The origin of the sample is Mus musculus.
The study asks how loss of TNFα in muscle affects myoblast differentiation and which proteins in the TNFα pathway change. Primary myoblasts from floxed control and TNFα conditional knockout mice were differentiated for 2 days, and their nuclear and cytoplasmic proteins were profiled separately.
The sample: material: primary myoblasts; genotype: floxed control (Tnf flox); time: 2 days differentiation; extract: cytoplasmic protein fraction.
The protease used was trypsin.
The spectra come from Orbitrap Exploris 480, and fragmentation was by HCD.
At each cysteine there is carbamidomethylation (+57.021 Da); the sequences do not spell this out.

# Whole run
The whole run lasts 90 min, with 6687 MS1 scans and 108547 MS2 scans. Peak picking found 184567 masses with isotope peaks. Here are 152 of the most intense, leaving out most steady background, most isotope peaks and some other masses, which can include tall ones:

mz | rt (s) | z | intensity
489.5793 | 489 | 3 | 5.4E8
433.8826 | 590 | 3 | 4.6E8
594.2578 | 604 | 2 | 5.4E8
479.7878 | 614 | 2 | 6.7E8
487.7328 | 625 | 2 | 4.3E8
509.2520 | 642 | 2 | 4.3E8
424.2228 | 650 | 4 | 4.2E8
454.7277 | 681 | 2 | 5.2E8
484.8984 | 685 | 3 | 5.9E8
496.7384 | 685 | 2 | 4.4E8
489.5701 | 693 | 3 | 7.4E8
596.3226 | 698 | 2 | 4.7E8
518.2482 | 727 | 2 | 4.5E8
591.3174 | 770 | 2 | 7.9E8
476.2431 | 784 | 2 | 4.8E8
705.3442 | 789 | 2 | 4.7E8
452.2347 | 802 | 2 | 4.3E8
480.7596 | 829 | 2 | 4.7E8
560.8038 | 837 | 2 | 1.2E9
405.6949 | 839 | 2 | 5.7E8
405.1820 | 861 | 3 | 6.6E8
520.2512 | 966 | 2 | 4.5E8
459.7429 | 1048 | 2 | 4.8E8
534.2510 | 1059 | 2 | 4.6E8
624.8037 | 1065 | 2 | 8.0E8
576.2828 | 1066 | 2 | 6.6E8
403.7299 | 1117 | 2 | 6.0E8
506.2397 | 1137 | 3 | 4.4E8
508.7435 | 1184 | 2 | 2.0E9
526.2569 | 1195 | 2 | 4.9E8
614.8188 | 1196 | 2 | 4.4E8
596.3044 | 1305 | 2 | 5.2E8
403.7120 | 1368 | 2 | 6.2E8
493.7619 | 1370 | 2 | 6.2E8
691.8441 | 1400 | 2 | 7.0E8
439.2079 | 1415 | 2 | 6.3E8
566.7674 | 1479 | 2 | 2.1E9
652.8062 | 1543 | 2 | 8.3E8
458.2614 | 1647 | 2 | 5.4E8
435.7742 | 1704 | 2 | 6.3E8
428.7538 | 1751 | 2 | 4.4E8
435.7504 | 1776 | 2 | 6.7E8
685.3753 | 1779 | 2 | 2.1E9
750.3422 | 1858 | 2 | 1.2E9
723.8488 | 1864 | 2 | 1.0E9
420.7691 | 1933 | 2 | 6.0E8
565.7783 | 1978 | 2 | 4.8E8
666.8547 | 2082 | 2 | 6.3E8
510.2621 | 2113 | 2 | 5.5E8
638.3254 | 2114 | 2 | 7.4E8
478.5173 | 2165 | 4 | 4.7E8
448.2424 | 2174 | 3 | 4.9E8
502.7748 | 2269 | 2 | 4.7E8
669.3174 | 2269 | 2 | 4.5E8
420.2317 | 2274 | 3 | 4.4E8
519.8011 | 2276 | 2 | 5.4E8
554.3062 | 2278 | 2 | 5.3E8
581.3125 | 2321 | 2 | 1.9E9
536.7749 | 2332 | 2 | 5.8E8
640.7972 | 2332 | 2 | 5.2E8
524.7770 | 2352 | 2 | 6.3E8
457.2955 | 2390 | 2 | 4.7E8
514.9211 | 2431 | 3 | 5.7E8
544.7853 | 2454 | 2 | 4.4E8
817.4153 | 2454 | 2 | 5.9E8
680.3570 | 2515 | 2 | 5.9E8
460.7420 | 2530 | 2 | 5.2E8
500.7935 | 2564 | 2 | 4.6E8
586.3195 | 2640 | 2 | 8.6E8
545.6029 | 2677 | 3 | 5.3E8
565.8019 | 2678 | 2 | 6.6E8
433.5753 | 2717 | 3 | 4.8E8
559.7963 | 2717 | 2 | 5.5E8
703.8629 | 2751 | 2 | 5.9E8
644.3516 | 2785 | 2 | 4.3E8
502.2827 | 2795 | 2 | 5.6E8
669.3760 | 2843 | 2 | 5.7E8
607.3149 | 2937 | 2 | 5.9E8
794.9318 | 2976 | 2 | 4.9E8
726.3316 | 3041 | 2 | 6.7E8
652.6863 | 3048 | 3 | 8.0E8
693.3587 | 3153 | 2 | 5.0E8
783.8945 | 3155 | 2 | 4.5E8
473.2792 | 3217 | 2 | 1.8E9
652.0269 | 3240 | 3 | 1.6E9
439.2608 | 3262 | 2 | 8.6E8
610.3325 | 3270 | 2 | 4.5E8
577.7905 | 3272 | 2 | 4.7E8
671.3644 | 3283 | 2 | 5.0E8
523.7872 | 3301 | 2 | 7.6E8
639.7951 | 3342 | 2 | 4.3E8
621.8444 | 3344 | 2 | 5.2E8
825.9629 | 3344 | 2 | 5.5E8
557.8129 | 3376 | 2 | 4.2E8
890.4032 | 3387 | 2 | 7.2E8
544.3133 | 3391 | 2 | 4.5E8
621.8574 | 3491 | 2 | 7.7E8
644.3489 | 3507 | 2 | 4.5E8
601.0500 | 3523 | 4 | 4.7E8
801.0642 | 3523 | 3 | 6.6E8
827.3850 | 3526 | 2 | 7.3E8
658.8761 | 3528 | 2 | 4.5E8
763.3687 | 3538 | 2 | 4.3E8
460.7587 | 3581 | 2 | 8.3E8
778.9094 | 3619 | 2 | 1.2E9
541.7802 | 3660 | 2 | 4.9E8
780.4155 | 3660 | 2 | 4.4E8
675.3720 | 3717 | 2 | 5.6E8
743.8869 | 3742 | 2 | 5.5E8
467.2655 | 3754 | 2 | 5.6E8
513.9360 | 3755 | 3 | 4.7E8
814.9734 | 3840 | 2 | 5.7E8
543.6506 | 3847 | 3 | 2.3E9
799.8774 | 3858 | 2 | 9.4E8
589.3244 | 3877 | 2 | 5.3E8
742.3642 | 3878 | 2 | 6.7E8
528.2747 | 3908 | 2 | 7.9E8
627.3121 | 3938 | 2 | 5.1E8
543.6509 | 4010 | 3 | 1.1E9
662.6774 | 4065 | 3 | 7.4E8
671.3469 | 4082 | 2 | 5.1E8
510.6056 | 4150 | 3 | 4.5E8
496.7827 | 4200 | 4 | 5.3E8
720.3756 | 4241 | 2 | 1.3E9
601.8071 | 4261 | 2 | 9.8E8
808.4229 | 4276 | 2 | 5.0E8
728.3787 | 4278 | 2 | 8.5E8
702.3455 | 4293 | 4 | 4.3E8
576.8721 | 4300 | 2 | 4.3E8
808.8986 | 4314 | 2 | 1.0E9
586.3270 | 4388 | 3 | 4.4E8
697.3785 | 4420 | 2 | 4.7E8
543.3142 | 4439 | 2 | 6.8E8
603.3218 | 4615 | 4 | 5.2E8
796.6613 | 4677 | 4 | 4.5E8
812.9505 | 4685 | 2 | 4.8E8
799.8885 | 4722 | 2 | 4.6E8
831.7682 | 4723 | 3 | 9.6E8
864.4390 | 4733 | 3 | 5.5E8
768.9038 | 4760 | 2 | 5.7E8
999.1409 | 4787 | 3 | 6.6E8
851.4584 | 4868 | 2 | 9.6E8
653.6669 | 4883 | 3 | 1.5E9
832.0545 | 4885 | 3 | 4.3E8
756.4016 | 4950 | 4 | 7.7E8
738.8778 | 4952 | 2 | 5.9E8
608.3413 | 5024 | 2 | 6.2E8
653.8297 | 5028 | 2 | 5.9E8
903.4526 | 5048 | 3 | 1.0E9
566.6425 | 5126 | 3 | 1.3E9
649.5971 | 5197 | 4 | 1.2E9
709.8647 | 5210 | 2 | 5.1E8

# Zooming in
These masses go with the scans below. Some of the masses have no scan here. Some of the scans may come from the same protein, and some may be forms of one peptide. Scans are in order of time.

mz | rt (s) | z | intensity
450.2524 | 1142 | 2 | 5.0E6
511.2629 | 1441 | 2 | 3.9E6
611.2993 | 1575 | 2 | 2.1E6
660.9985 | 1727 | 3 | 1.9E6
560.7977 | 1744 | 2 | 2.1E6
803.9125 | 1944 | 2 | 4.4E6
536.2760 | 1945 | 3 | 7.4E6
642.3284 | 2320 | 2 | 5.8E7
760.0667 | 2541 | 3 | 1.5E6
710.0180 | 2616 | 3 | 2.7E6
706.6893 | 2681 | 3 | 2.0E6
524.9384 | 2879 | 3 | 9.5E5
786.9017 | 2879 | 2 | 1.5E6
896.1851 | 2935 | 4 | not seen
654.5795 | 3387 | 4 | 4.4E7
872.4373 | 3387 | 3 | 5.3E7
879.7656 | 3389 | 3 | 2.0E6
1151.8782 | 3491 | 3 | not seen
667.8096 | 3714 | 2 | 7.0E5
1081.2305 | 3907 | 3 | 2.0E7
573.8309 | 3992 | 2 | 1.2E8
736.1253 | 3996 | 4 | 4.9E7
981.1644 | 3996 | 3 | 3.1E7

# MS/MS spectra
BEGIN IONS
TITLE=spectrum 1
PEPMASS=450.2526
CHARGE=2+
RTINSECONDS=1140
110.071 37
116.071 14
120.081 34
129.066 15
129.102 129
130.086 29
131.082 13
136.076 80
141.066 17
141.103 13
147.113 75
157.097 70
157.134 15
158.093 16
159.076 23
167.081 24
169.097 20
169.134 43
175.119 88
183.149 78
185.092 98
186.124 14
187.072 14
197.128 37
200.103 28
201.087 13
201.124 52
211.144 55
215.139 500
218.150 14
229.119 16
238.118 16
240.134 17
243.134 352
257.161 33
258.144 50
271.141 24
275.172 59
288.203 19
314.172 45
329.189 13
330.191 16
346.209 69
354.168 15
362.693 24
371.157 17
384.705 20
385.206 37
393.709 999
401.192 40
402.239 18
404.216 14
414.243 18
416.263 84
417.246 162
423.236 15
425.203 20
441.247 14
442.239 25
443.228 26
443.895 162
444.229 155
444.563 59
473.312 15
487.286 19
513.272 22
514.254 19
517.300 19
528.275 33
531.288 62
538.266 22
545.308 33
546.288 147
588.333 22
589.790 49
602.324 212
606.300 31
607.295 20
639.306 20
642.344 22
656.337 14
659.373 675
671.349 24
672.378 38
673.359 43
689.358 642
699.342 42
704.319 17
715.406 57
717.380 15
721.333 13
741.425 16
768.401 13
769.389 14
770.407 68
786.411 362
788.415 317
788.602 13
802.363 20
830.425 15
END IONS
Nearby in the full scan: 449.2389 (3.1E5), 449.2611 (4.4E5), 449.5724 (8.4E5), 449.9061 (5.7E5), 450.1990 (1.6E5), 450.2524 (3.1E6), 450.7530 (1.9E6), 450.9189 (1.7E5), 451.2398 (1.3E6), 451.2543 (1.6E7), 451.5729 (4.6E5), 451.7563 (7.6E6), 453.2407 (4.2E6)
What each peak is:
- y1 +R, 175.119
- y2 +I, 288.203
- y3 +Q, 416.263
- y4 +D, 531.288
- y5 +A, 602.324
- y6 +S, 689.358
- y7 +P, 786.411
- y7^2, 393.709
- b2 +IP, 211.144
- y1-NH3, 158.093
- y6-H2O, 671.349
- y7-H2O, 768.401
- y7-NH3, 769.389
- y7-H2O^2, 384.705
- a2, 183.149
- precursor-H2O^2, 441.247
- PSAD internal, 371.157
Peptide candidates:
1. IPSADQIR, 99%

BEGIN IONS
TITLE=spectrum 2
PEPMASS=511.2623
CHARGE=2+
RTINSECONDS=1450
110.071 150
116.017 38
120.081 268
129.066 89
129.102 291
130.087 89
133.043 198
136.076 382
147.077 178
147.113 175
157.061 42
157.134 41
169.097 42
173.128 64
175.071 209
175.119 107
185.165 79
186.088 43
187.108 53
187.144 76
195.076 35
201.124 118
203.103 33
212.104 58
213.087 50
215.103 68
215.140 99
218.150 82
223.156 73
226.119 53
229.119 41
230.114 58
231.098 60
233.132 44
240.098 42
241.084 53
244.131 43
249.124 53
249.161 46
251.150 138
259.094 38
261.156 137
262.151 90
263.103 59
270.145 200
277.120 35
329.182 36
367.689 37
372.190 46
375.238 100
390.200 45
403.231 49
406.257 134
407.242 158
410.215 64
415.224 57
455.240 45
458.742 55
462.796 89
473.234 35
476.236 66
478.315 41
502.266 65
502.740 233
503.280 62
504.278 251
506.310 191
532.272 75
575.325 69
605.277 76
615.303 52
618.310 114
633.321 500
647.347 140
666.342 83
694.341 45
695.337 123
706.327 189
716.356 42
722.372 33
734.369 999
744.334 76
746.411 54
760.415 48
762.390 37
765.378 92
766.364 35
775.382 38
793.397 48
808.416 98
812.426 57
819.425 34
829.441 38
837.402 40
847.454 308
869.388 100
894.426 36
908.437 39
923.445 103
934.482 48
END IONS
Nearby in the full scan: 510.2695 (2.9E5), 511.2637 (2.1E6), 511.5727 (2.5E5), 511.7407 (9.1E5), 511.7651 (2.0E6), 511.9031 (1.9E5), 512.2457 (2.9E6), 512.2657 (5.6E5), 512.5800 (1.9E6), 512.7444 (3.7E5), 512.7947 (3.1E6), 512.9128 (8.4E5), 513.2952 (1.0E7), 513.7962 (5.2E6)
What each peak is:
- y1 +R, 175.119
- y2 +S, 262.151
- y3 +I, 375.238
- y4 +E, 504.278
- y5 +E, 633.321
- y6 +T, 734.369
- y6^2, 367.689
- y7 +L, 847.454
- y8 +S, 934.482
- b2 +SS, 175.071
- y4-NH3^2, 244.131
- y6-H2O, 716.356
- y7-H2O, 829.441
- y7-H2O^2, 415.224
- y8-H2O^2, 458.742
- b2-H2O, 157.061
- b3-H2O, 270.145
- a2, 147.077
Peptide candidates:
1. SSLTEEISR, 99%

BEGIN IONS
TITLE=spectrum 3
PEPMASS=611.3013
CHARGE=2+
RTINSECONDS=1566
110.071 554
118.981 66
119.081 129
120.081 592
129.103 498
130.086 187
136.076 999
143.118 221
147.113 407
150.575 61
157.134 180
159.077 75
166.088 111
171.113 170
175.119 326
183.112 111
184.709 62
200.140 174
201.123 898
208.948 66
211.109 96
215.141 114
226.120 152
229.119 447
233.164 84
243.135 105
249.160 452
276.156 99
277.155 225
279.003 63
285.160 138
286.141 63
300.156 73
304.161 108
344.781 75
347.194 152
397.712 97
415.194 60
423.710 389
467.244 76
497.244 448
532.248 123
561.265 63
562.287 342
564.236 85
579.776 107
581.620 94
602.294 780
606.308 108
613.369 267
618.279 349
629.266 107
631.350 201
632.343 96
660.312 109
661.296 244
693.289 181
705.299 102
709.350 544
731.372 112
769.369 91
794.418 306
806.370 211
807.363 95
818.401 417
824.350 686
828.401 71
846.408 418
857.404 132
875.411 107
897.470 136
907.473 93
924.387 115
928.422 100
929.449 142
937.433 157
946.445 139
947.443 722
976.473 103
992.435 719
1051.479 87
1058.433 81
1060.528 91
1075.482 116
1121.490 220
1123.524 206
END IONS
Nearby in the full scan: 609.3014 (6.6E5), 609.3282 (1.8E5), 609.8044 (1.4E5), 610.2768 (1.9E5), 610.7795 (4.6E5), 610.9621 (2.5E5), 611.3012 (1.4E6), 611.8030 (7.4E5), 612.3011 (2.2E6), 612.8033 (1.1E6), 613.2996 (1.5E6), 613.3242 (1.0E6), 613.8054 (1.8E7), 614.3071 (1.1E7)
What each peak is:
- y1 +K, 147.113
- y2 +E, 276.156
- y3 +A, 347.194
- y5 +SQ, 562.287
- y6 +F, 709.350
- y7 +H, 846.408
- y7^2, 423.710
- y8^2 +F, 497.244
- b2 +EV, 229.119
- b5 +FHF, 660.312
- b7 +SQ, 875.411
- b8 +A, 946.445
- b9 +E, 1075.482
- y1-H2O, 129.103
- y1-NH3, 130.086
- y7-H2O, 828.401
- y7-NH3^2, 415.194
- b2-H2O, 211.109
- b7-H2O, 857.404
- b8-H2O, 928.422
- a2, 201.123
- precursor-H2O^2, 602.294
- immonium H, 110.071
- immonium F, 120.081
Peptide candidates:
1. EVFHFSQAEK, 99%
Another precursor seems to contribute: VEGELEEMER, 2+, precursor 610.78. Ions: y1 175.119, b3 286.141, y2 304.161, y5 693.289, y6 806.370, y8 992.435

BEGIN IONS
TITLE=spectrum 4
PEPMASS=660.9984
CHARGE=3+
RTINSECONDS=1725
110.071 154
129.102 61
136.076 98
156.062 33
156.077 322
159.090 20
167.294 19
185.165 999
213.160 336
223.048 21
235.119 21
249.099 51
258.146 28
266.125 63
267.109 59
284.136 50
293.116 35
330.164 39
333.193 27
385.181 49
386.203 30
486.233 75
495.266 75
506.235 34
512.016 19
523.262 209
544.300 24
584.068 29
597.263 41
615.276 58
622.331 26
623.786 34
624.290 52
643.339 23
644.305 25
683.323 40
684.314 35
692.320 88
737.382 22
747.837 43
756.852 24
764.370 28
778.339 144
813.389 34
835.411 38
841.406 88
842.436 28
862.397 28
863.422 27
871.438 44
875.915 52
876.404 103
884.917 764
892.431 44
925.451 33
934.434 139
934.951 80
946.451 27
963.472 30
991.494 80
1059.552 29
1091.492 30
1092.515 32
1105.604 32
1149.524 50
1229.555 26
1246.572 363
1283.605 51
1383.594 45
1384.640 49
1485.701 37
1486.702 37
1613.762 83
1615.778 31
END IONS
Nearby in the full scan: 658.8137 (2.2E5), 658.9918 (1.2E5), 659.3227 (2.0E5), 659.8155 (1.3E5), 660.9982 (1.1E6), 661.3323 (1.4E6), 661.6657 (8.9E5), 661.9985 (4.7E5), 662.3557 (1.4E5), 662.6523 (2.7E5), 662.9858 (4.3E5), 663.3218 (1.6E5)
What each peak is:
- y1 +H, 156.077
- y2 +Q, 284.136
- y3 +T, 385.181
- y4 +T, 486.233
- y5 +E, 615.276
- y6 +Y, 778.339
- y8 +GV, 934.434
- y11 +GSA, 1149.524
- y12 +P, 1246.572
- y12^2, 623.786
- y13^2 +H, 692.320
- y16^2 +GIQ, 841.406
- y17^2 +S, 884.917
- b2 +LV, 213.160
- y2-H2O, 266.125
- y2-NH3, 267.109
- y5-H2O, 597.263
- y12-NH3, 1229.555
- y14-NH3^2, 747.837
- y17-H2O^2, 875.915
- y17-NH3^2, 876.404
- y18-H2O^2, 925.451
- a2, 185.165
- HP internal, 235.119
- SGI internal, 258.146
- YE internal, 293.116
- SGIQ internal, 386.203
- immonium H, 110.071
- immonium Y, 136.076
- y12^2 M+1, 624.290
Peptide candidates:
1. LVSGIQHPGSAGVYETTQH, 99%

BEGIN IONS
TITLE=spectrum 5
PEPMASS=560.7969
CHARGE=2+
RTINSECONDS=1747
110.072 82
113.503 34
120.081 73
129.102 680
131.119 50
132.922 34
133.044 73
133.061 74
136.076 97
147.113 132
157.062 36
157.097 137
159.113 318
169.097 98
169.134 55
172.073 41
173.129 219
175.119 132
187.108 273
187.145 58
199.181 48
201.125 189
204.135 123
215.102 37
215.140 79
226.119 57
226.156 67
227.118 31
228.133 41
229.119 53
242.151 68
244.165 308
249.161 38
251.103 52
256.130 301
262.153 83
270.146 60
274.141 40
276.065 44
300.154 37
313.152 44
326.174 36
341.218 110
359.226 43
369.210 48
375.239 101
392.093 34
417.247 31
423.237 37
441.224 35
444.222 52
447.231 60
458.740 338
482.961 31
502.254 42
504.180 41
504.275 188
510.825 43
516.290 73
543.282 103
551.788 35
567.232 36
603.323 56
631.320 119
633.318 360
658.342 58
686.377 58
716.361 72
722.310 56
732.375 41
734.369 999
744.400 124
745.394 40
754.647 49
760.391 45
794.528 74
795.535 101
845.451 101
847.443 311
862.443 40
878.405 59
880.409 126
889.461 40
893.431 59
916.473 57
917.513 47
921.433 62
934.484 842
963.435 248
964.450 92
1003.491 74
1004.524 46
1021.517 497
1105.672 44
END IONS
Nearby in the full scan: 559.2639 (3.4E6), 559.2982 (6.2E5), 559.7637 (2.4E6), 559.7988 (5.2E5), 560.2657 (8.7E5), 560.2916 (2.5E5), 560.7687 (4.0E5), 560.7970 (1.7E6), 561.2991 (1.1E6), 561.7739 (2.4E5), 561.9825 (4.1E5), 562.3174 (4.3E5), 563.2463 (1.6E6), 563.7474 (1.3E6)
Against scan 2, this peptide measures about 99.07 Da heavier. The peaks in common include that scan's y1, y2, y3, y4, y5, y6, y7 and y8. Shifted by that mass: scan 2's b2 to 274.141 (b3 here).
What each peak is:
- y1 +R, 175.119
- y2 +S, 262.153
- y3 +I, 375.239
- y4 +E, 504.275
- y5 +E, 633.318
- y6 +T, 734.369
- y7 +L, 847.443
- y8 +S, 934.484
- y9 +S, 1021.517
- b2 +VS, 187.108
- b3 +S, 274.141
- y6-H2O, 716.361
- y8-H2O, 916.473
- y8-H2O^2, 458.740
- y9-H2O, 1003.491
- y9-H2O^2, 502.254
- b2-H2O, 169.097
- b3-H2O, 256.130
- b4-H2O, 369.210
- a2, 159.113
- precursor-H2O^2, 551.788
- SL-CO internal, 173.129
- LT-CO internal, 187.145
- SL internal, 201.125
- LT internal, 215.140
Peptide candidates:
1. VSSLTEEISR, 99%

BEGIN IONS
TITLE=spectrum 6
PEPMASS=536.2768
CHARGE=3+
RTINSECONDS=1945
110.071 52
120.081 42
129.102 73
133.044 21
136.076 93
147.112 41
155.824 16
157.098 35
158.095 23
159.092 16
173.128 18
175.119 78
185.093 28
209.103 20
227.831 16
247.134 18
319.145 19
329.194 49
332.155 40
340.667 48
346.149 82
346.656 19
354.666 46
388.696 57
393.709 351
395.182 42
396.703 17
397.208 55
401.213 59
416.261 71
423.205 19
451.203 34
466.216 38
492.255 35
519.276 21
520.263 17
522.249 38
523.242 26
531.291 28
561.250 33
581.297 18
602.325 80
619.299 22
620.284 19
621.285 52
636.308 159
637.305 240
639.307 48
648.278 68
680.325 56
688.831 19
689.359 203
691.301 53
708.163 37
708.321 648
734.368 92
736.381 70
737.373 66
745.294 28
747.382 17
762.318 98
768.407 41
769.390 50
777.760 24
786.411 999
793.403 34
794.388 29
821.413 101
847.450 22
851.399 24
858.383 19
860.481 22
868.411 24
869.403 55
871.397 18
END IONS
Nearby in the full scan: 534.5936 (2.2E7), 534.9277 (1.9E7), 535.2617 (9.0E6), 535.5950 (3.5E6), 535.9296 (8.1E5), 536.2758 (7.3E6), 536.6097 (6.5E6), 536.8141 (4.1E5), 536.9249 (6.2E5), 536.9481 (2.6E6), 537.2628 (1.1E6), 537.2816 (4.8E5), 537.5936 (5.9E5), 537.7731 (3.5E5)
Relative to scan 1, this peptide measures about 707.32 Da heavier. Shared peaks include scan 1's y1, y3, y4, y5, y6, y7 and y7^2.
What each peak is:
- y1 +R, 175.119
- y3 +QI, 416.261
- y4 +D, 531.291
- y5 +A, 602.325
- y6 +S, 689.359
- y7 +P, 786.411
- y7^2, 393.709
- b3 +WAH, 395.182
- b4 +A, 466.216
- b5 +G, 523.242
- b6^2 +N, 319.145
- b7 +A, 708.321
- b7^2, 354.666
- b8 +I, 821.413
- y1-NH3, 158.095
- y7-H2O, 768.407
- y7-NH3, 769.390
- b7-NH3, 691.301
- b7-NH3^2, 346.149
- a7, 680.325
- PS-CO internal, 157.098
- PS internal, 185.093
- AH internal, 209.103
- immonium H, 110.071
- immonium W, 159.092
Peptide candidates:
1. WAHAGNAIPSADQIR, 99%

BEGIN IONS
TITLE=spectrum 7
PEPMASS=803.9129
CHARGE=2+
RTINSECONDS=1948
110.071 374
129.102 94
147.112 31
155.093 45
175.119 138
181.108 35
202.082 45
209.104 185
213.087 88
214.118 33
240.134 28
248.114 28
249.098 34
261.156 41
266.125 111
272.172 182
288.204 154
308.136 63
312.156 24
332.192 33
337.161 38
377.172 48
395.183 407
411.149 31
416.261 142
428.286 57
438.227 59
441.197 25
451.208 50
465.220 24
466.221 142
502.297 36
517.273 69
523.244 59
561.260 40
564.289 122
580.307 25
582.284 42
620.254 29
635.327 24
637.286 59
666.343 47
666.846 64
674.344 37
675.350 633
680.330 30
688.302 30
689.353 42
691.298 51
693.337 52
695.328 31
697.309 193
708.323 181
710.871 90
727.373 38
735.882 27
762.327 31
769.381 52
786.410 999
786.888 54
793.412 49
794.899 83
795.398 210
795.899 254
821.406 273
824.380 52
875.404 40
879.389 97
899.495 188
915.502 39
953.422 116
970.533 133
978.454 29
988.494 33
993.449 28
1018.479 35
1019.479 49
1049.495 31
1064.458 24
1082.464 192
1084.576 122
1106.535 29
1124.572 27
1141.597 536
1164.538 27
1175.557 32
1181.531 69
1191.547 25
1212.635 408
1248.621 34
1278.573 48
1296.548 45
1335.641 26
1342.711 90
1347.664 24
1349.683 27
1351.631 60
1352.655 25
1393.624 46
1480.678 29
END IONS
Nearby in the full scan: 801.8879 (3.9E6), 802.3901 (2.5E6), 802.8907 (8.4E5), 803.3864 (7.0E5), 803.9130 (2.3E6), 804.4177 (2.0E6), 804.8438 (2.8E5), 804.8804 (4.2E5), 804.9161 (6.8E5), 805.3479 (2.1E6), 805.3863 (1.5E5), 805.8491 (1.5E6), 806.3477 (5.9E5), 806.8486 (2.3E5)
Same neutral mass as scan 6, at another charge and at about the same time. The peaks in common include scan 6's b4, b5, b7, b8, y1, y3, y6 and y7.
What each peak is:
- y1 +R, 175.119
- y2 +I, 288.204
- y3 +Q, 416.261
- y6 +SAD, 689.353
- y7 +P, 786.410
- y8 +I, 899.495
- y9 +A, 970.533
- y10 +N, 1084.576
- y11 +G, 1141.597
- y12 +A, 1212.635
- y13 +H, 1349.683
- y13^2, 675.350
- y14^2 +A, 710.871
- b3 +WAH, 395.183
- b4 +A, 466.221
- b5 +G, 523.244
- b6 +N, 637.286
- b7 +A, 708.323
- b8 +I, 821.406
- b12, 1191.547
- y7-NH3, 769.381
- y11-NH3, 1124.572
- y13-H2O^2, 666.343
- b3-H2O, 377.172
- b6-NH3, 620.254
- b7-NH3, 691.298
- a4, 438.227
- a7, 680.330
- a8, 793.412
- precursor-H2O^2, 794.899
- precursor-NH3^2, 795.398
- AH-CO internal, 181.108
- AH internal, 209.104
- HAG internal, 266.125
- AHAG internal, 337.161
- immonium H, 110.071
- y13-H2O^2 M+1, 666.846
- precursor-NH3^2 M+1, 795.899
Peptide candidates:
1. WAHAGNAIPSADQIR, 99%

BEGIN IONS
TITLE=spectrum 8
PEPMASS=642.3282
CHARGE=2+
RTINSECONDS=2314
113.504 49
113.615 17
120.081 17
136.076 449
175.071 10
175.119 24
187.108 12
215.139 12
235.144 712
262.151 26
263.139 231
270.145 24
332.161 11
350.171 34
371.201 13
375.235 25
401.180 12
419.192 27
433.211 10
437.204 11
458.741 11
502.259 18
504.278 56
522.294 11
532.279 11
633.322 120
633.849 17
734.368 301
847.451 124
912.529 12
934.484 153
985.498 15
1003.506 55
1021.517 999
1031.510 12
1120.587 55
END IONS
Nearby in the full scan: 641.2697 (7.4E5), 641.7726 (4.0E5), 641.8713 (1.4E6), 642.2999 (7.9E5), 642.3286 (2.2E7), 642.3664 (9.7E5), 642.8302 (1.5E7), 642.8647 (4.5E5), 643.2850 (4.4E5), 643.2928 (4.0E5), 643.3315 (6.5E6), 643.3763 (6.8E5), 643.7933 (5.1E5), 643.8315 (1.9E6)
Against scan 5, this peptide measures about 163.06 Da heavier. Recurring here: that scan's y2, y3, y4, y5, y6, y7, y8 and y9. Shifted by that mass: scan 5's b2 to 350.171 (b3 here), b3 to 437.204 (b4 here).
What each peak is:
- y1 +R, 175.119
- y2 +S, 262.151
- y3 +I, 375.235
- y4 +E, 504.278
- y5 +E, 633.322
- y6 +T, 734.368
- y7 +L, 847.451
- y8 +S, 934.484
- y9 +S, 1021.517
- y10 +V, 1120.587
- b2 +YV, 263.139
- b3 +S, 350.171
- b4 +S, 437.204
- y8-H2O^2, 458.741
- y9-H2O, 1003.506
- y9-H2O^2, 502.259
- b3-H2O, 332.161
- b4-H2O, 419.192
- b5-H2O, 532.279
- a2, 235.144
- SS internal, 175.071
- VS internal, 187.108
- LT internal, 215.139
- immonium Y, 136.076
Peptide candidates:
1. YVSSLTEEISR, 99%

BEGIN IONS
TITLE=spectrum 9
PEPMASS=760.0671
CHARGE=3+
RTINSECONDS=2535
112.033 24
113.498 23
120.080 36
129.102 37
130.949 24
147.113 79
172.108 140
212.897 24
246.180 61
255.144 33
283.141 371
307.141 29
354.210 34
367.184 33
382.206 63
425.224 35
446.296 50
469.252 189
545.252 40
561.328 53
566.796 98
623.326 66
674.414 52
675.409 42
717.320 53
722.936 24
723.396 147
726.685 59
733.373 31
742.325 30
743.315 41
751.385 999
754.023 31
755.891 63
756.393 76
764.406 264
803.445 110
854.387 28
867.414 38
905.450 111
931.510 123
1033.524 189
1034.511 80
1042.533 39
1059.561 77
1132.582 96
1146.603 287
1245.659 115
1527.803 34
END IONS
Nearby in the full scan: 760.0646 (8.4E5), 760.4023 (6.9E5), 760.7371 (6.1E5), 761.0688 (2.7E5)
What each peak is:
- y1 +K, 147.113
- y2 +V, 246.180
- y4 +TV, 446.296
- y5 +D, 561.328
- y6 +L, 674.414
- y7 +E, 803.445
- y8 +Q, 931.510
- y9 +Q, 1059.561
- y10 +S, 1146.603
- y11 +V, 1245.659
- y14 +PGQ, 1527.803
- y14^2, 764.406
- b5, 469.252
- b7 +PG, 623.326
- b8 +Q, 751.385
- b10 +PG, 905.450
- b11 +Q, 1033.524
- b12 +V, 1132.582
- b12^2, 566.796
- y1-H2O, 129.102
- y9-NH3, 1042.533
- y14-NH3^2, 755.891
- b8-H2O, 733.373
- b8-H2O^2, 367.184
- PGQ internal, 283.141
- PGQV internal, 382.206
- y14-NH3^2 M+1, 756.393
Peptide candidates:
1. (+26.02)-RGAGTPGQPGQVSQQELDTVVK, 75%

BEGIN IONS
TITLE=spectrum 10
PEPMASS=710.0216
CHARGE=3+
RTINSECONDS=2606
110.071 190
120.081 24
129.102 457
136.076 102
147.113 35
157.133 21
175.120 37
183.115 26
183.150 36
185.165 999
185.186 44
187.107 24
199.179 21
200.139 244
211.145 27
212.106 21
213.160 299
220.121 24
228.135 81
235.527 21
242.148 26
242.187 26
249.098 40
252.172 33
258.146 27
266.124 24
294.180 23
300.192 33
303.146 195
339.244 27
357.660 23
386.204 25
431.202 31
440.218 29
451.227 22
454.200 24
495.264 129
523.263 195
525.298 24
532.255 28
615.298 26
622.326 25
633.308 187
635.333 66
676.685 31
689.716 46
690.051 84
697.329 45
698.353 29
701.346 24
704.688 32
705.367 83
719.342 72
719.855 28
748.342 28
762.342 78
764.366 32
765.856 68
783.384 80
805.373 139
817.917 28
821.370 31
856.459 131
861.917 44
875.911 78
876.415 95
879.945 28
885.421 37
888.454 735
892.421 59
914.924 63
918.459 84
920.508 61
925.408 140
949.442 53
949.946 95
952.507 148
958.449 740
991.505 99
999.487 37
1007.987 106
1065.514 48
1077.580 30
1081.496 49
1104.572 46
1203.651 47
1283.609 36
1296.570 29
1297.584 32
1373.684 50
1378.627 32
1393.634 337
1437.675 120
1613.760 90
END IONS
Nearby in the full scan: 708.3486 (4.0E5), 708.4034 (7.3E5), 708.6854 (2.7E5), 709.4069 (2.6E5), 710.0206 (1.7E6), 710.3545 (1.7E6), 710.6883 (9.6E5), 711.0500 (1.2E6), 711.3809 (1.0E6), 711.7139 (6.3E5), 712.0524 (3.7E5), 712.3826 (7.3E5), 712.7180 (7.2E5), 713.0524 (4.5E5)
Against scan 4, this peptide measures about 147.07 Da heavier. The peaks in common include that scan's b2. Moved by the same mass: scan 4's y1 to 303.146 (y2 here), y2 to 431.202 (y3 here), y3 to 532.255 (y4 here), y4 to 633.308 (y5 here), y5 to 762.342 (y6 here).
What each peak is:
- y2 +HF, 303.146
- y3 +Q, 431.202
- y4 +T, 532.255
- y5 +T, 633.308
- y6 +E, 762.342
- y7 +Y, 925.408
- y9 +GV, 1081.496
- y12 +GSA, 1296.570
- y13 +P, 1393.634
- y13^2, 697.329
- y14^2 +H, 765.856
- y17^2 +GIQ, 914.924
- y18^2 +S, 958.449
- y19^2 +V, 1007.987
- b2 +LV, 213.160
- b3 +S, 300.192
- b12, 1104.572
- b13 +V, 1203.651
- y5-H2O, 615.298
- y7-H2O^2, 454.200
- y15-NH3^2, 821.370
- y18-H2O^2, 949.442
- y18-NH3^2, 949.946
- y19-NH3^2, 999.487
- a2, 185.165
- VS internal, 187.107
- AGV internal, 228.135
- IQ internal, 242.148
- SGI internal, 258.146
- QH internal, 266.124
- SGIQ internal, 386.204
- immonium H, 110.071
- immonium F, 120.081
- immonium Y, 136.076
- y12 M+1, 1297.584
Peptide candidates:
1. LVSGIQHPGSAGVYETTQHF, 99%

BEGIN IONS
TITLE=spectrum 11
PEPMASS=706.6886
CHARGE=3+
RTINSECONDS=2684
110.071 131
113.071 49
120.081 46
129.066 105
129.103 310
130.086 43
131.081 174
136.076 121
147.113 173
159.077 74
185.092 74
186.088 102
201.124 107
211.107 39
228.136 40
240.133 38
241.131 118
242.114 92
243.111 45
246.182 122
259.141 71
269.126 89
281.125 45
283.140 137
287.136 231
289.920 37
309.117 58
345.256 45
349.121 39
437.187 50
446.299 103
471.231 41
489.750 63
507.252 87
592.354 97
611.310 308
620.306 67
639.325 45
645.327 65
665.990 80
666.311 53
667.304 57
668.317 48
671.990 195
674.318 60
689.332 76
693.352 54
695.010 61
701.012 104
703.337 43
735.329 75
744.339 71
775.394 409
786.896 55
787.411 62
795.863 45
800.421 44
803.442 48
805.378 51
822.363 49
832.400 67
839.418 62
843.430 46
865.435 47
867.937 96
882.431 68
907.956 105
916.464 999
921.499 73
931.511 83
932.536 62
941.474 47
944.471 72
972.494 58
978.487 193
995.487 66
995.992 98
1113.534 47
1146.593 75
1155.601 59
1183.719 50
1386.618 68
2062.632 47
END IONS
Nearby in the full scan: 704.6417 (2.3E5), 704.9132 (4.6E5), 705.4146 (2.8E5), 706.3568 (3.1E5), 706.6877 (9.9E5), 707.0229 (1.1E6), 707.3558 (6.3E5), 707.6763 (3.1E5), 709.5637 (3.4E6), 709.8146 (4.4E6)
What each peak is: nothing assigned
Peptide candidates: not identified

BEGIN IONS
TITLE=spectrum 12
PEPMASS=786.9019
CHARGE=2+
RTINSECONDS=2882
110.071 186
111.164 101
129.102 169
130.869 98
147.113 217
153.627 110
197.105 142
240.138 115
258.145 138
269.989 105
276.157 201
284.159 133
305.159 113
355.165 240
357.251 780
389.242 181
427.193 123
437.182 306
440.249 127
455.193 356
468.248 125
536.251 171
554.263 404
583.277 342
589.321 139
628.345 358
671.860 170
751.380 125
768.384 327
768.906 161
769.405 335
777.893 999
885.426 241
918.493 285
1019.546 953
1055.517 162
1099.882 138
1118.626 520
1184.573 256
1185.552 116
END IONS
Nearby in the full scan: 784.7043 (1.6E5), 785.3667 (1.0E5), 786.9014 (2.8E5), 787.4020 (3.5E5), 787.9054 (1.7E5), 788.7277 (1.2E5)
What each peak is:
- y1 +K, 147.113
- y2 +E, 276.157
- y3 +L, 389.242
- y5 +AE, 589.321
- y8 +MVV, 918.493
- y9 +T, 1019.546
- y10 +V, 1118.626
- y11^2 +H, 628.345
- y12^2 +S, 671.860
- b4, 455.193
- b5 +V, 554.263
- b8 +TMV, 885.426
- b10 +VA, 1055.517
- b11 +E, 1184.573
- y1-H2O, 129.102
- y2-H2O, 258.145
- b4-H2O, 437.182
- b5-H2O, 536.251
- precursor-H2O^2, 777.893
- immonium H, 110.071
Peptide candidates:
1. ETSHVTMVVAELEK, 99%

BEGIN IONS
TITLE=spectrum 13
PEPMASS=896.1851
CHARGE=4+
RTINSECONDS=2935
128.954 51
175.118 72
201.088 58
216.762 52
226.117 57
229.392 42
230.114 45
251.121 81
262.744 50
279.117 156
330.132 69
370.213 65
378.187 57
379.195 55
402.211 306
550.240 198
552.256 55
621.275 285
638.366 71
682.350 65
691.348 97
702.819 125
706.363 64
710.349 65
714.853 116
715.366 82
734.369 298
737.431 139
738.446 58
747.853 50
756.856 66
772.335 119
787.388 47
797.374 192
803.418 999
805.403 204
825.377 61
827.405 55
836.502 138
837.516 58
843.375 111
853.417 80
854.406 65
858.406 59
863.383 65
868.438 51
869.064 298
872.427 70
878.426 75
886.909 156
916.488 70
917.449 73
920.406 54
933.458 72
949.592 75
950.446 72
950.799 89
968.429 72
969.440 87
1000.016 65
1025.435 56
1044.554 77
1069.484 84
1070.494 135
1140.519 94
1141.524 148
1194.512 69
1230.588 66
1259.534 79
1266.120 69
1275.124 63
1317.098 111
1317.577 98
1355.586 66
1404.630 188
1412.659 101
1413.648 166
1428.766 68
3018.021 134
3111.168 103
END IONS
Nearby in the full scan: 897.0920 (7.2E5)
What each peak is:
- y1 +R, 175.118
- y4 +SCQ, 550.240
- y5 +A, 621.275
- y6 +L, 734.369
- y7 +A, 805.403
- y8 +Q, 933.458
- y17^2, 968.429
- y18^2 +N, 1025.435
- y24^2, 1317.098
- b6, 638.366
- b7 +V, 737.431
- b8 +V, 836.502
- b9 +I, 949.592
- y7-H2O, 787.388
- b2-NH3, 226.117
- b23-NH3^2, 1230.588
- b24-NH3^2, 1266.120
- GAT internal, 230.114
Peptide candidates:
1. KNNPAIVVIGNNGQINYDHQN(+0.98)DGATQALASCQR, 60%
2. KNNPAIVVIGNNGQIN(+0.98)YDHQNDGATQALASCQR, 10%
3. KNNPAIVVIGNN(+0.98)GQINYDHQNDGATQALASCQR, 10%
Localization is not certain.

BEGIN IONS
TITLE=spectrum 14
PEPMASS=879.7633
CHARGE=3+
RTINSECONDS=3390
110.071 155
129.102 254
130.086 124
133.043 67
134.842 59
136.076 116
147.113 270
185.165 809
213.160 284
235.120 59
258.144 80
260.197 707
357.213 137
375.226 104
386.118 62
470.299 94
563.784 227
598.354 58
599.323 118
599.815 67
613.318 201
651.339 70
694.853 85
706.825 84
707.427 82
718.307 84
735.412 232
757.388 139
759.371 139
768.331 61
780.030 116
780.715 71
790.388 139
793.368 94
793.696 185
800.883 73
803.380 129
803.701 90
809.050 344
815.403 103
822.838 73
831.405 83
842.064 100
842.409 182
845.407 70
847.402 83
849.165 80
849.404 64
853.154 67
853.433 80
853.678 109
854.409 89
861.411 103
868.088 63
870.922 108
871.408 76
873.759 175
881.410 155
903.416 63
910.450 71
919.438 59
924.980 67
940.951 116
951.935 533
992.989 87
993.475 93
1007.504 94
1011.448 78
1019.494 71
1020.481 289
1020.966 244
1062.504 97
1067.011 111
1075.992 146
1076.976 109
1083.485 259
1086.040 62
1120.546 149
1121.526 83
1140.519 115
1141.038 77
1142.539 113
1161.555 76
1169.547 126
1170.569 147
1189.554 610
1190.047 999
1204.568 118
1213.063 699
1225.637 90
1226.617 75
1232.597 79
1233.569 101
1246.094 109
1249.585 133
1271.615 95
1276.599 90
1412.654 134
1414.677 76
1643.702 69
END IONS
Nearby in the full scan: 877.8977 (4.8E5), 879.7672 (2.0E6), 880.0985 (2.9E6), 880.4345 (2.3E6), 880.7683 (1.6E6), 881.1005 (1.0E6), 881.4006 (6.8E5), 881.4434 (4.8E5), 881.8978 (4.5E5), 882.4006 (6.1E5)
What each peak is: nothing assigned
Peptide candidates: unknown

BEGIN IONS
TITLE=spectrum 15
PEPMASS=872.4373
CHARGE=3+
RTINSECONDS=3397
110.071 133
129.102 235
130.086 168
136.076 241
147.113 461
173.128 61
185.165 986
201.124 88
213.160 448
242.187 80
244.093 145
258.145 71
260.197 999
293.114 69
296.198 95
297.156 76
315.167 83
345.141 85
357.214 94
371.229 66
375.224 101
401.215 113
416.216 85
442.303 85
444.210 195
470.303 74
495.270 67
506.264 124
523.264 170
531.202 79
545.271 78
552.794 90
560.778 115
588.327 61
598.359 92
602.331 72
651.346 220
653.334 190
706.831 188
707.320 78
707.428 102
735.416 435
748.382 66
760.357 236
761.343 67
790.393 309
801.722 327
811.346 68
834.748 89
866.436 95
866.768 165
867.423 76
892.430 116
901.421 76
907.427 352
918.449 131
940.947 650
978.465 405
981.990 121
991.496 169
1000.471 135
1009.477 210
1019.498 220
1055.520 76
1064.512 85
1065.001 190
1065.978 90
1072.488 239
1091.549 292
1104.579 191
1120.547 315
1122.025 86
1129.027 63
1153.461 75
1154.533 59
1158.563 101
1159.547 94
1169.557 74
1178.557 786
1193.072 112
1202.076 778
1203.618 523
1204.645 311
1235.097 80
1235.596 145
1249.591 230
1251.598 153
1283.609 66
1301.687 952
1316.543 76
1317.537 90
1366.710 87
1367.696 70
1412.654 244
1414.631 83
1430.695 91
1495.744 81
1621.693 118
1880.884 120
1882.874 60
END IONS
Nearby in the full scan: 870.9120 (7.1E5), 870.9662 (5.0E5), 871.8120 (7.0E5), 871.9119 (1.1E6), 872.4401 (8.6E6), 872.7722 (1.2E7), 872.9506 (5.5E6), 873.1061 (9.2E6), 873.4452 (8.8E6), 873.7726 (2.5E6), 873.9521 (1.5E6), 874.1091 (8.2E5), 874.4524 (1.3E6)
Against scan 10, this peptide measures about 487.25 Da heavier. Shared peaks include that scan's b2 and b12. Moved by the same mass: that scan's y2 to 790.393 (y6 here), y3 to 918.449 (y7 here), y4 to 1019.498 (y8 here), y5 to 1120.547 (y9 here), y6 to 1249.591 (y10 here).
What each peak is:
- y1 +K, 147.113
- y2 +I, 260.197
- y3 +D, 375.224
- y4 +M, 506.264
- y5 +F, 653.334
- y6 +H, 790.393
- y7 +Q, 918.449
- y8 +T, 1019.498
- y9 +T, 1120.547
- y9^2, 560.778
- y10 +E, 1249.591
- y11 +Y, 1412.654
- y11^2, 706.831
- y17, 1880.884
- y17^2, 940.947
- y18^2 +H, 1009.477
- y21^2 +GIQ, 1158.563
- y22^2 +S, 1202.076
- y22^3, 801.722
- y23^3 +V, 834.748
- b2 +LV, 213.160
- b4 +SG, 357.214
- b5 +I, 470.303
- b6 +Q, 598.359
- b7 +H, 735.416
- b12, 1104.579
- b12^2, 552.794
- b13^2 +V, 602.331
- b14 +Y, 1366.710
- b15 +E, 1495.744
- b15^2, 748.382
- b19^2, 981.990
- b20^2 +F, 1055.520
- b22^2 +MD, 1178.557
- b23^2 +I, 1235.097
- y1-H2O, 129.102
- y1-NH3, 130.086
- y2-H2O, 242.187
- y7-NH3, 901.421
- y18-H2O^2, 1000.471
- y19-NH3^2, 1065.001
- y22-H2O^2, 1193.072
- b22-H2O^2, 1169.557
- a2, 185.165
- a5, 442.303
- precursor-H2O^3, 866.436
- precursor-NH3^3, 866.768
- SGI internal, 258.145
- YE internal, 293.114
- HFMD internal, 531.202
- immonium H, 110.071
- immonium Y, 136.076
- b23^2 M+1, 1235.596
Peptide candidates:
1. LVSGIQHPGSAGVYETTQHFMDIK, 99%
Another precursor seems to contribute: VTNEPILAFSQGSPER, 2+, precursor 872.95. Ions: b2 201.124, b3 315.167, y3 401.215, b4 444.210, y5 545.271, y7 760.357, y8 907.427, y9 978.465, y10 1091.549, y12 1301.687

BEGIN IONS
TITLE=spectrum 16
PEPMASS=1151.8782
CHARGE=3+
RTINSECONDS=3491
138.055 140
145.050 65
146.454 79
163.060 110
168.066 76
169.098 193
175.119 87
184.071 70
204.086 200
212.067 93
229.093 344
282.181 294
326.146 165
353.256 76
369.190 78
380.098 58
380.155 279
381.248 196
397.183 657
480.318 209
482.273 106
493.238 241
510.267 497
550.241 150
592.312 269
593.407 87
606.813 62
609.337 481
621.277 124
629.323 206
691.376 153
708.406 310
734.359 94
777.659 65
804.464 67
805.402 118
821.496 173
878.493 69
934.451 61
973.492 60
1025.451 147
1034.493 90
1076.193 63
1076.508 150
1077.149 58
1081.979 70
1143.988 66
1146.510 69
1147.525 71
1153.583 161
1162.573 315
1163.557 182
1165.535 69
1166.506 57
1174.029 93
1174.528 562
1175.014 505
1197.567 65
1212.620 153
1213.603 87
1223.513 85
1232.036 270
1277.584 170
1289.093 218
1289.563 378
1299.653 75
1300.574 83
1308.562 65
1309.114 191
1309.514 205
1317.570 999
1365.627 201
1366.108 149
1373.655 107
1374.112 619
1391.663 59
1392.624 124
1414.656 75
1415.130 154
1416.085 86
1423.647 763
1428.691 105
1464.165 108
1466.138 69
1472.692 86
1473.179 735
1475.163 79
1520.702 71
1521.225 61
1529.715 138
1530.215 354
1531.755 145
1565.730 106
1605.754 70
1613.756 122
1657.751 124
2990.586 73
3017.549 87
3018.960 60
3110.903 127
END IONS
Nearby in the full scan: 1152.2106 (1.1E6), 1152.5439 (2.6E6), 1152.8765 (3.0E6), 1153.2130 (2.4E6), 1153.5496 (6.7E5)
What each peak is:
- y1 +R, 175.119
- y4 +SCQ, 550.241
- y5 +A, 621.277
- y6 +L, 734.359
- y7 +A, 805.402
- y9 +TQ, 1034.493
- y11 +GA, 1162.573
- y12 +D, 1277.584
- y13 +N(+0.98), 1392.624
- y14 +Q, 1520.702
- y15 +H, 1657.751
- y18^2 +NYD, 1025.451
- y19^2 +I, 1081.979
- y21^2 +GQ, 1174.528
- y27^2, 1472.692
- b2 +NN, 229.093
- b3 +P, 326.146
- b4 +A, 397.183
- b5 +I, 510.267
- b6 +V, 609.337
- b7 +V, 708.406
- b8 +I, 821.496
- b9 +G, 878.493
- y21-H2O^2, 1165.535
- y24-NH3^2, 1308.562
- y26-NH3^2, 1414.656
- y27-NH3^2, 1464.165
- b2-NH3, 212.067
- b4-NH3, 380.155
- b5-NH3, 493.238
- b6-NH3, 592.312
- b7-NH3, 691.376
- b8-NH3, 804.464
- a4, 369.190
- a5, 482.273
- PAI internal, 282.181
- PAIV internal, 381.248
- PAIVV internal, 480.318
- PAIVVI internal, 593.407
Peptide candidates:
1. NNPAIVVIGNNGQINYDHQN(+0.98)DGATQALASCQR, 98%

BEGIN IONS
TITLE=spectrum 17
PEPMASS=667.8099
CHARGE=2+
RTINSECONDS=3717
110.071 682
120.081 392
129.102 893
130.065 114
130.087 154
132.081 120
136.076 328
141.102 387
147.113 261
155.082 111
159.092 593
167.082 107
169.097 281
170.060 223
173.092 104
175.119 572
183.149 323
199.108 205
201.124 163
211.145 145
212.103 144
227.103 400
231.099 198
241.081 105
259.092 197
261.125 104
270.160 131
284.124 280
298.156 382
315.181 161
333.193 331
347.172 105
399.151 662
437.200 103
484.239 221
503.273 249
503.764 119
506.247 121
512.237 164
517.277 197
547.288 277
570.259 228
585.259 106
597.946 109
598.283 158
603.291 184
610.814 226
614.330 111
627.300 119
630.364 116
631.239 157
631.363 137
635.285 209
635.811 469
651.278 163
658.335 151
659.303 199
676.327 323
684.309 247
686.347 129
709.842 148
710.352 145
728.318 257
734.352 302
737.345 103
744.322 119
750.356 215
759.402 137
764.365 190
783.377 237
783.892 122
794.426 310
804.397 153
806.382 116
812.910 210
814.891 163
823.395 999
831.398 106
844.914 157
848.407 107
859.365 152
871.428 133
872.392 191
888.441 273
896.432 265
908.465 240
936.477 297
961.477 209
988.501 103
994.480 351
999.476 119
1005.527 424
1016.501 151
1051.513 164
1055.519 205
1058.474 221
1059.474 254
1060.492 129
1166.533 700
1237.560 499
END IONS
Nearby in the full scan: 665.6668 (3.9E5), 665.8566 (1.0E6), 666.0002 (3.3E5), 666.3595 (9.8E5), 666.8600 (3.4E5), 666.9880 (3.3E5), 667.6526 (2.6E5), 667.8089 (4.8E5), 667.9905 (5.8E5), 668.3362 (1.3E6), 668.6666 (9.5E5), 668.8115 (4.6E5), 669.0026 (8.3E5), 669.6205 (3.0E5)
What each peak is:
- y1 +R, 175.119
- y3 +GD, 347.172
- y5 +SI, 547.288
- y6 +E, 676.327
- y7 +F, 823.395
- y8 +I, 936.477
- y9 +D, 1051.513
- y10 +D, 1166.533
- y11 +A, 1237.560
- b2 +PA, 169.097
- b3 +D, 284.124
- b4 +D, 399.151
- b5 +I, 512.237
- b6 +F, 659.303
- a2, 141.102
- a5, 484.239
- immonium F, 120.081
Peptide candidates:
1. PADDIFESIGDR, 90%

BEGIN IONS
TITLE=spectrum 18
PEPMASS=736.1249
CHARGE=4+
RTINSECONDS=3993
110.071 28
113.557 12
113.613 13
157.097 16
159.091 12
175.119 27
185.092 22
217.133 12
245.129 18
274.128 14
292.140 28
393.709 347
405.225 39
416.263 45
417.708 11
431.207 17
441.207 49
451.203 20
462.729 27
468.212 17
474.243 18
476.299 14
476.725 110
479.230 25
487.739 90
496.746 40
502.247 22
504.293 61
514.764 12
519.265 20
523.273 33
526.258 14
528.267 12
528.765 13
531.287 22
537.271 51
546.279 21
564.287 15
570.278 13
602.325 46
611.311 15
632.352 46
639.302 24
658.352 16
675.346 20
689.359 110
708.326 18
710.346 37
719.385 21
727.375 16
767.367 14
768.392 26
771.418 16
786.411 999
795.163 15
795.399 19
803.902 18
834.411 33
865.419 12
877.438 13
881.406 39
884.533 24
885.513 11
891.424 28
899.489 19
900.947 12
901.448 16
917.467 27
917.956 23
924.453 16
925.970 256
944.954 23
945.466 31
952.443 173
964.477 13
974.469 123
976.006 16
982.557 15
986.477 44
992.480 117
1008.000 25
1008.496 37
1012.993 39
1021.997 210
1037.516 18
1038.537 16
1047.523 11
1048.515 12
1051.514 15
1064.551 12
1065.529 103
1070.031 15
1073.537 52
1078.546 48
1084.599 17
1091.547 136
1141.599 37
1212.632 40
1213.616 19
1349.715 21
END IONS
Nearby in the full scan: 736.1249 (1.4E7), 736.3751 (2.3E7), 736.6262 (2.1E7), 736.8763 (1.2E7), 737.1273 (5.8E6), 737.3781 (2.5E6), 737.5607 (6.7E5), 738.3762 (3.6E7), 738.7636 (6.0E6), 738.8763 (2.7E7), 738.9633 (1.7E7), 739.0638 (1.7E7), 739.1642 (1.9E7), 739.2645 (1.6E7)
Against scan 7, the neutral mass is about 1334.66 Da heavier. Recurring here: scan 7's y1, y3, y6, y7, y8, y11, y12 and y13^2.
What each peak is:
- y1 +R, 175.119
- y3 +QI, 416.263
- y4 +D, 531.287
- y5 +A, 602.325
- y6 +S, 689.359
- y7 +P, 786.411
- y7^2, 393.709
- y8 +I, 899.489
- y11 +GNA, 1141.599
- y12 +A, 1212.632
- y13^2 +H, 675.346
- y14^3 +A, 474.243
- y15^2 +W, 803.902
- y16^2 +F, 877.438
- y17^2 +P, 925.970
- b3 +GPH, 292.140
- b4 +L, 405.225
- b5 +V, 504.293
- b6 +Q, 632.352
- b7 +S, 719.385
- b8 +D, 834.411
- b8^2, 417.708
- b9 +G, 891.424
- b10 +T, 992.480
- b10^2, 496.746
- b11 +V, 1091.547
- b11^2, 546.279
- b16^2, 865.419
- b17^2 +A, 900.947
- b19^2 +GN, 986.477
- b20^2 +A, 1021.997
- b21^2 +I, 1078.546
- y7-H2O, 768.392
- y15-NH3^2, 795.399
- y17-NH3^2, 917.467
- b3-H2O, 274.128
- b10-H2O, 974.469
- b10-H2O^2, 487.739
- b11-H2O, 1073.537
- b11-H2O^2, 537.271
- b20-H2O^2, 1012.993
- b21-NH3^2, 1070.031
- a5, 476.299
- PS-CO internal, 157.097
- PS internal, 185.092
- PF-CO internal, 217.133
- PF internal, 245.129
- PFW internal, 431.207
- PFWA internal, 502.247
- PFWAH internal, 639.302
- PFWAHA internal, 710.346
- immonium H, 110.071
- immonium W, 159.091
- b17^2 M+1, 901.448
Peptide candidates:
1. GPHLVQSDGTVPFWAHAGNAIPSADQIR, 99%

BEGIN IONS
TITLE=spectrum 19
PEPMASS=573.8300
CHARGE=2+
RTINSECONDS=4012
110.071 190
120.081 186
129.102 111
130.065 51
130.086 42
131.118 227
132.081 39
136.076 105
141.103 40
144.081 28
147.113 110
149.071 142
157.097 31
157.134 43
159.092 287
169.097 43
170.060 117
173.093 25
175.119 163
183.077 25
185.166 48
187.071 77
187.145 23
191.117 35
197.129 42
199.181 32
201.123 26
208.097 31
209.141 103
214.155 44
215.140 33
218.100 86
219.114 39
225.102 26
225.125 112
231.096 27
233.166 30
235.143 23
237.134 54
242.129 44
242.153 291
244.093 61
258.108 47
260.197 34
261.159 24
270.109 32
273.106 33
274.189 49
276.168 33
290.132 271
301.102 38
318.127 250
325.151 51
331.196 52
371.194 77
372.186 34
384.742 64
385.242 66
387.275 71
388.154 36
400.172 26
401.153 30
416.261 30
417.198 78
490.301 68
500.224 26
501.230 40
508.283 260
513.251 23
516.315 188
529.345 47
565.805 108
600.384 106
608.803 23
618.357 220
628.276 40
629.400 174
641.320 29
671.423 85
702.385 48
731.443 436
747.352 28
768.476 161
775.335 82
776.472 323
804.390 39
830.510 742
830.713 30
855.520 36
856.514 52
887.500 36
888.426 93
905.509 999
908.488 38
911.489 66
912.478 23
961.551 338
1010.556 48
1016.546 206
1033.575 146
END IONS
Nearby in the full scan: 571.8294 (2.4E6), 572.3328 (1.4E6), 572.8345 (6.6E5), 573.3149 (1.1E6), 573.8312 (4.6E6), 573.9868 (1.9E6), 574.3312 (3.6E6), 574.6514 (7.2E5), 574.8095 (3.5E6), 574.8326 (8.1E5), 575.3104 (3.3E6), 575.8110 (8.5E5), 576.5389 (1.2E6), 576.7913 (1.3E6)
What each peak is:
- y1 +R, 175.119
- y2 +V, 274.189
- y3 +L, 387.275
- y4 +E, 516.315
- y5 +I, 629.400
- y6 +F, 776.472
- y7 +E, 905.509
- y8 +Q, 1033.575
- b2 +IQ, 242.153
- b3 +E, 371.194
- y7-H2O, 887.500
- y8-NH3, 1016.546
- y8-H2O^2, 508.283
- b2-NH3, 225.125
- b4-NH3, 501.230
- a2, 214.155
- immonium F, 120.081
Peptide candidates:
1. IQEFIELVR, 99%

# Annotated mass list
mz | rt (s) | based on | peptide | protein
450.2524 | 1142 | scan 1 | IPSADQIR | Lman1
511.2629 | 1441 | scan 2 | SSLTEEISR | Lman1
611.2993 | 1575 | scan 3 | EVFHFSQAEK | Maea
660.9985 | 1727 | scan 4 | LVSGIQHPGSAGVYETTQH | Lman1
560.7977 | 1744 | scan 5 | VSSLTEEISR | Lman1
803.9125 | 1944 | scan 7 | WAHAGNAIPSADQIR | Lman1
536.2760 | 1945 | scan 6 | WAHAGNAIPSADQIR | Lman1
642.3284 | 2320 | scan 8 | YVSSLTEEISR | Lman1
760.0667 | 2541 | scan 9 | (+26.02)-RGAGTPGQPGQVSQQELDTVVK (uncertain) | Lman1, if the peptide is right
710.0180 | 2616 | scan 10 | LVSGIQHPGSAGVYETTQHF | Lman1
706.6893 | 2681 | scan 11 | no label | -
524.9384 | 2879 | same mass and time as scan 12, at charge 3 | ETSHVTMVVAELEK | Maea
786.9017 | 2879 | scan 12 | ETSHVTMVVAELEK | Maea
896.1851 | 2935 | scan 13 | KNNPAIVVIGNNGQINYDHQN(+0.98)DGATQALASCQR (site uncertain) | Lman1
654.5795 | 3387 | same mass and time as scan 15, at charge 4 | LVSGIQHPGSAGVYETTQHFMDIK | Lman1
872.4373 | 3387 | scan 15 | LVSGIQHPGSAGVYETTQHFMDIK | Lman1
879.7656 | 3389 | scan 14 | no label | -
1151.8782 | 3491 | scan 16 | NNPAIVVIGNNGQINYDHQN(+0.98)DGATQALASCQR | Lman1
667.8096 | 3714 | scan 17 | PADDIFESIGDR | Lman1
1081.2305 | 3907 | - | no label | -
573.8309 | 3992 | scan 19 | IQEFIELVR | Maea
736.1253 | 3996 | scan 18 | GPHLVQSDGTVPFWAHAGNAIPSADQIR | Lman1
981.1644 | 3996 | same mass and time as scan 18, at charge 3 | GPHLVQSDGTVPFWAHAGNAIPSADQIR | Lman1

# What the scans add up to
- Scans 1, 2, 4, 5, 6, 7, 8, 10, 13, 15, 16, 17 and 18: 12 peptides of Protein ERGIC-53 (Lman1, Q9D0F3). These scans cover residues 62-89, 168-200, 326-337, 370-380 and 424-447 of its 517 residues. Scan 9 may belong here too.
- Scans 3, 12 and 19: 3 peptides of E3 ubiquitin-protein transferase MAEA (Maea, Q4VC33). These scans cover residues 43-56, 202-210 and 383-392 of its 396 residues.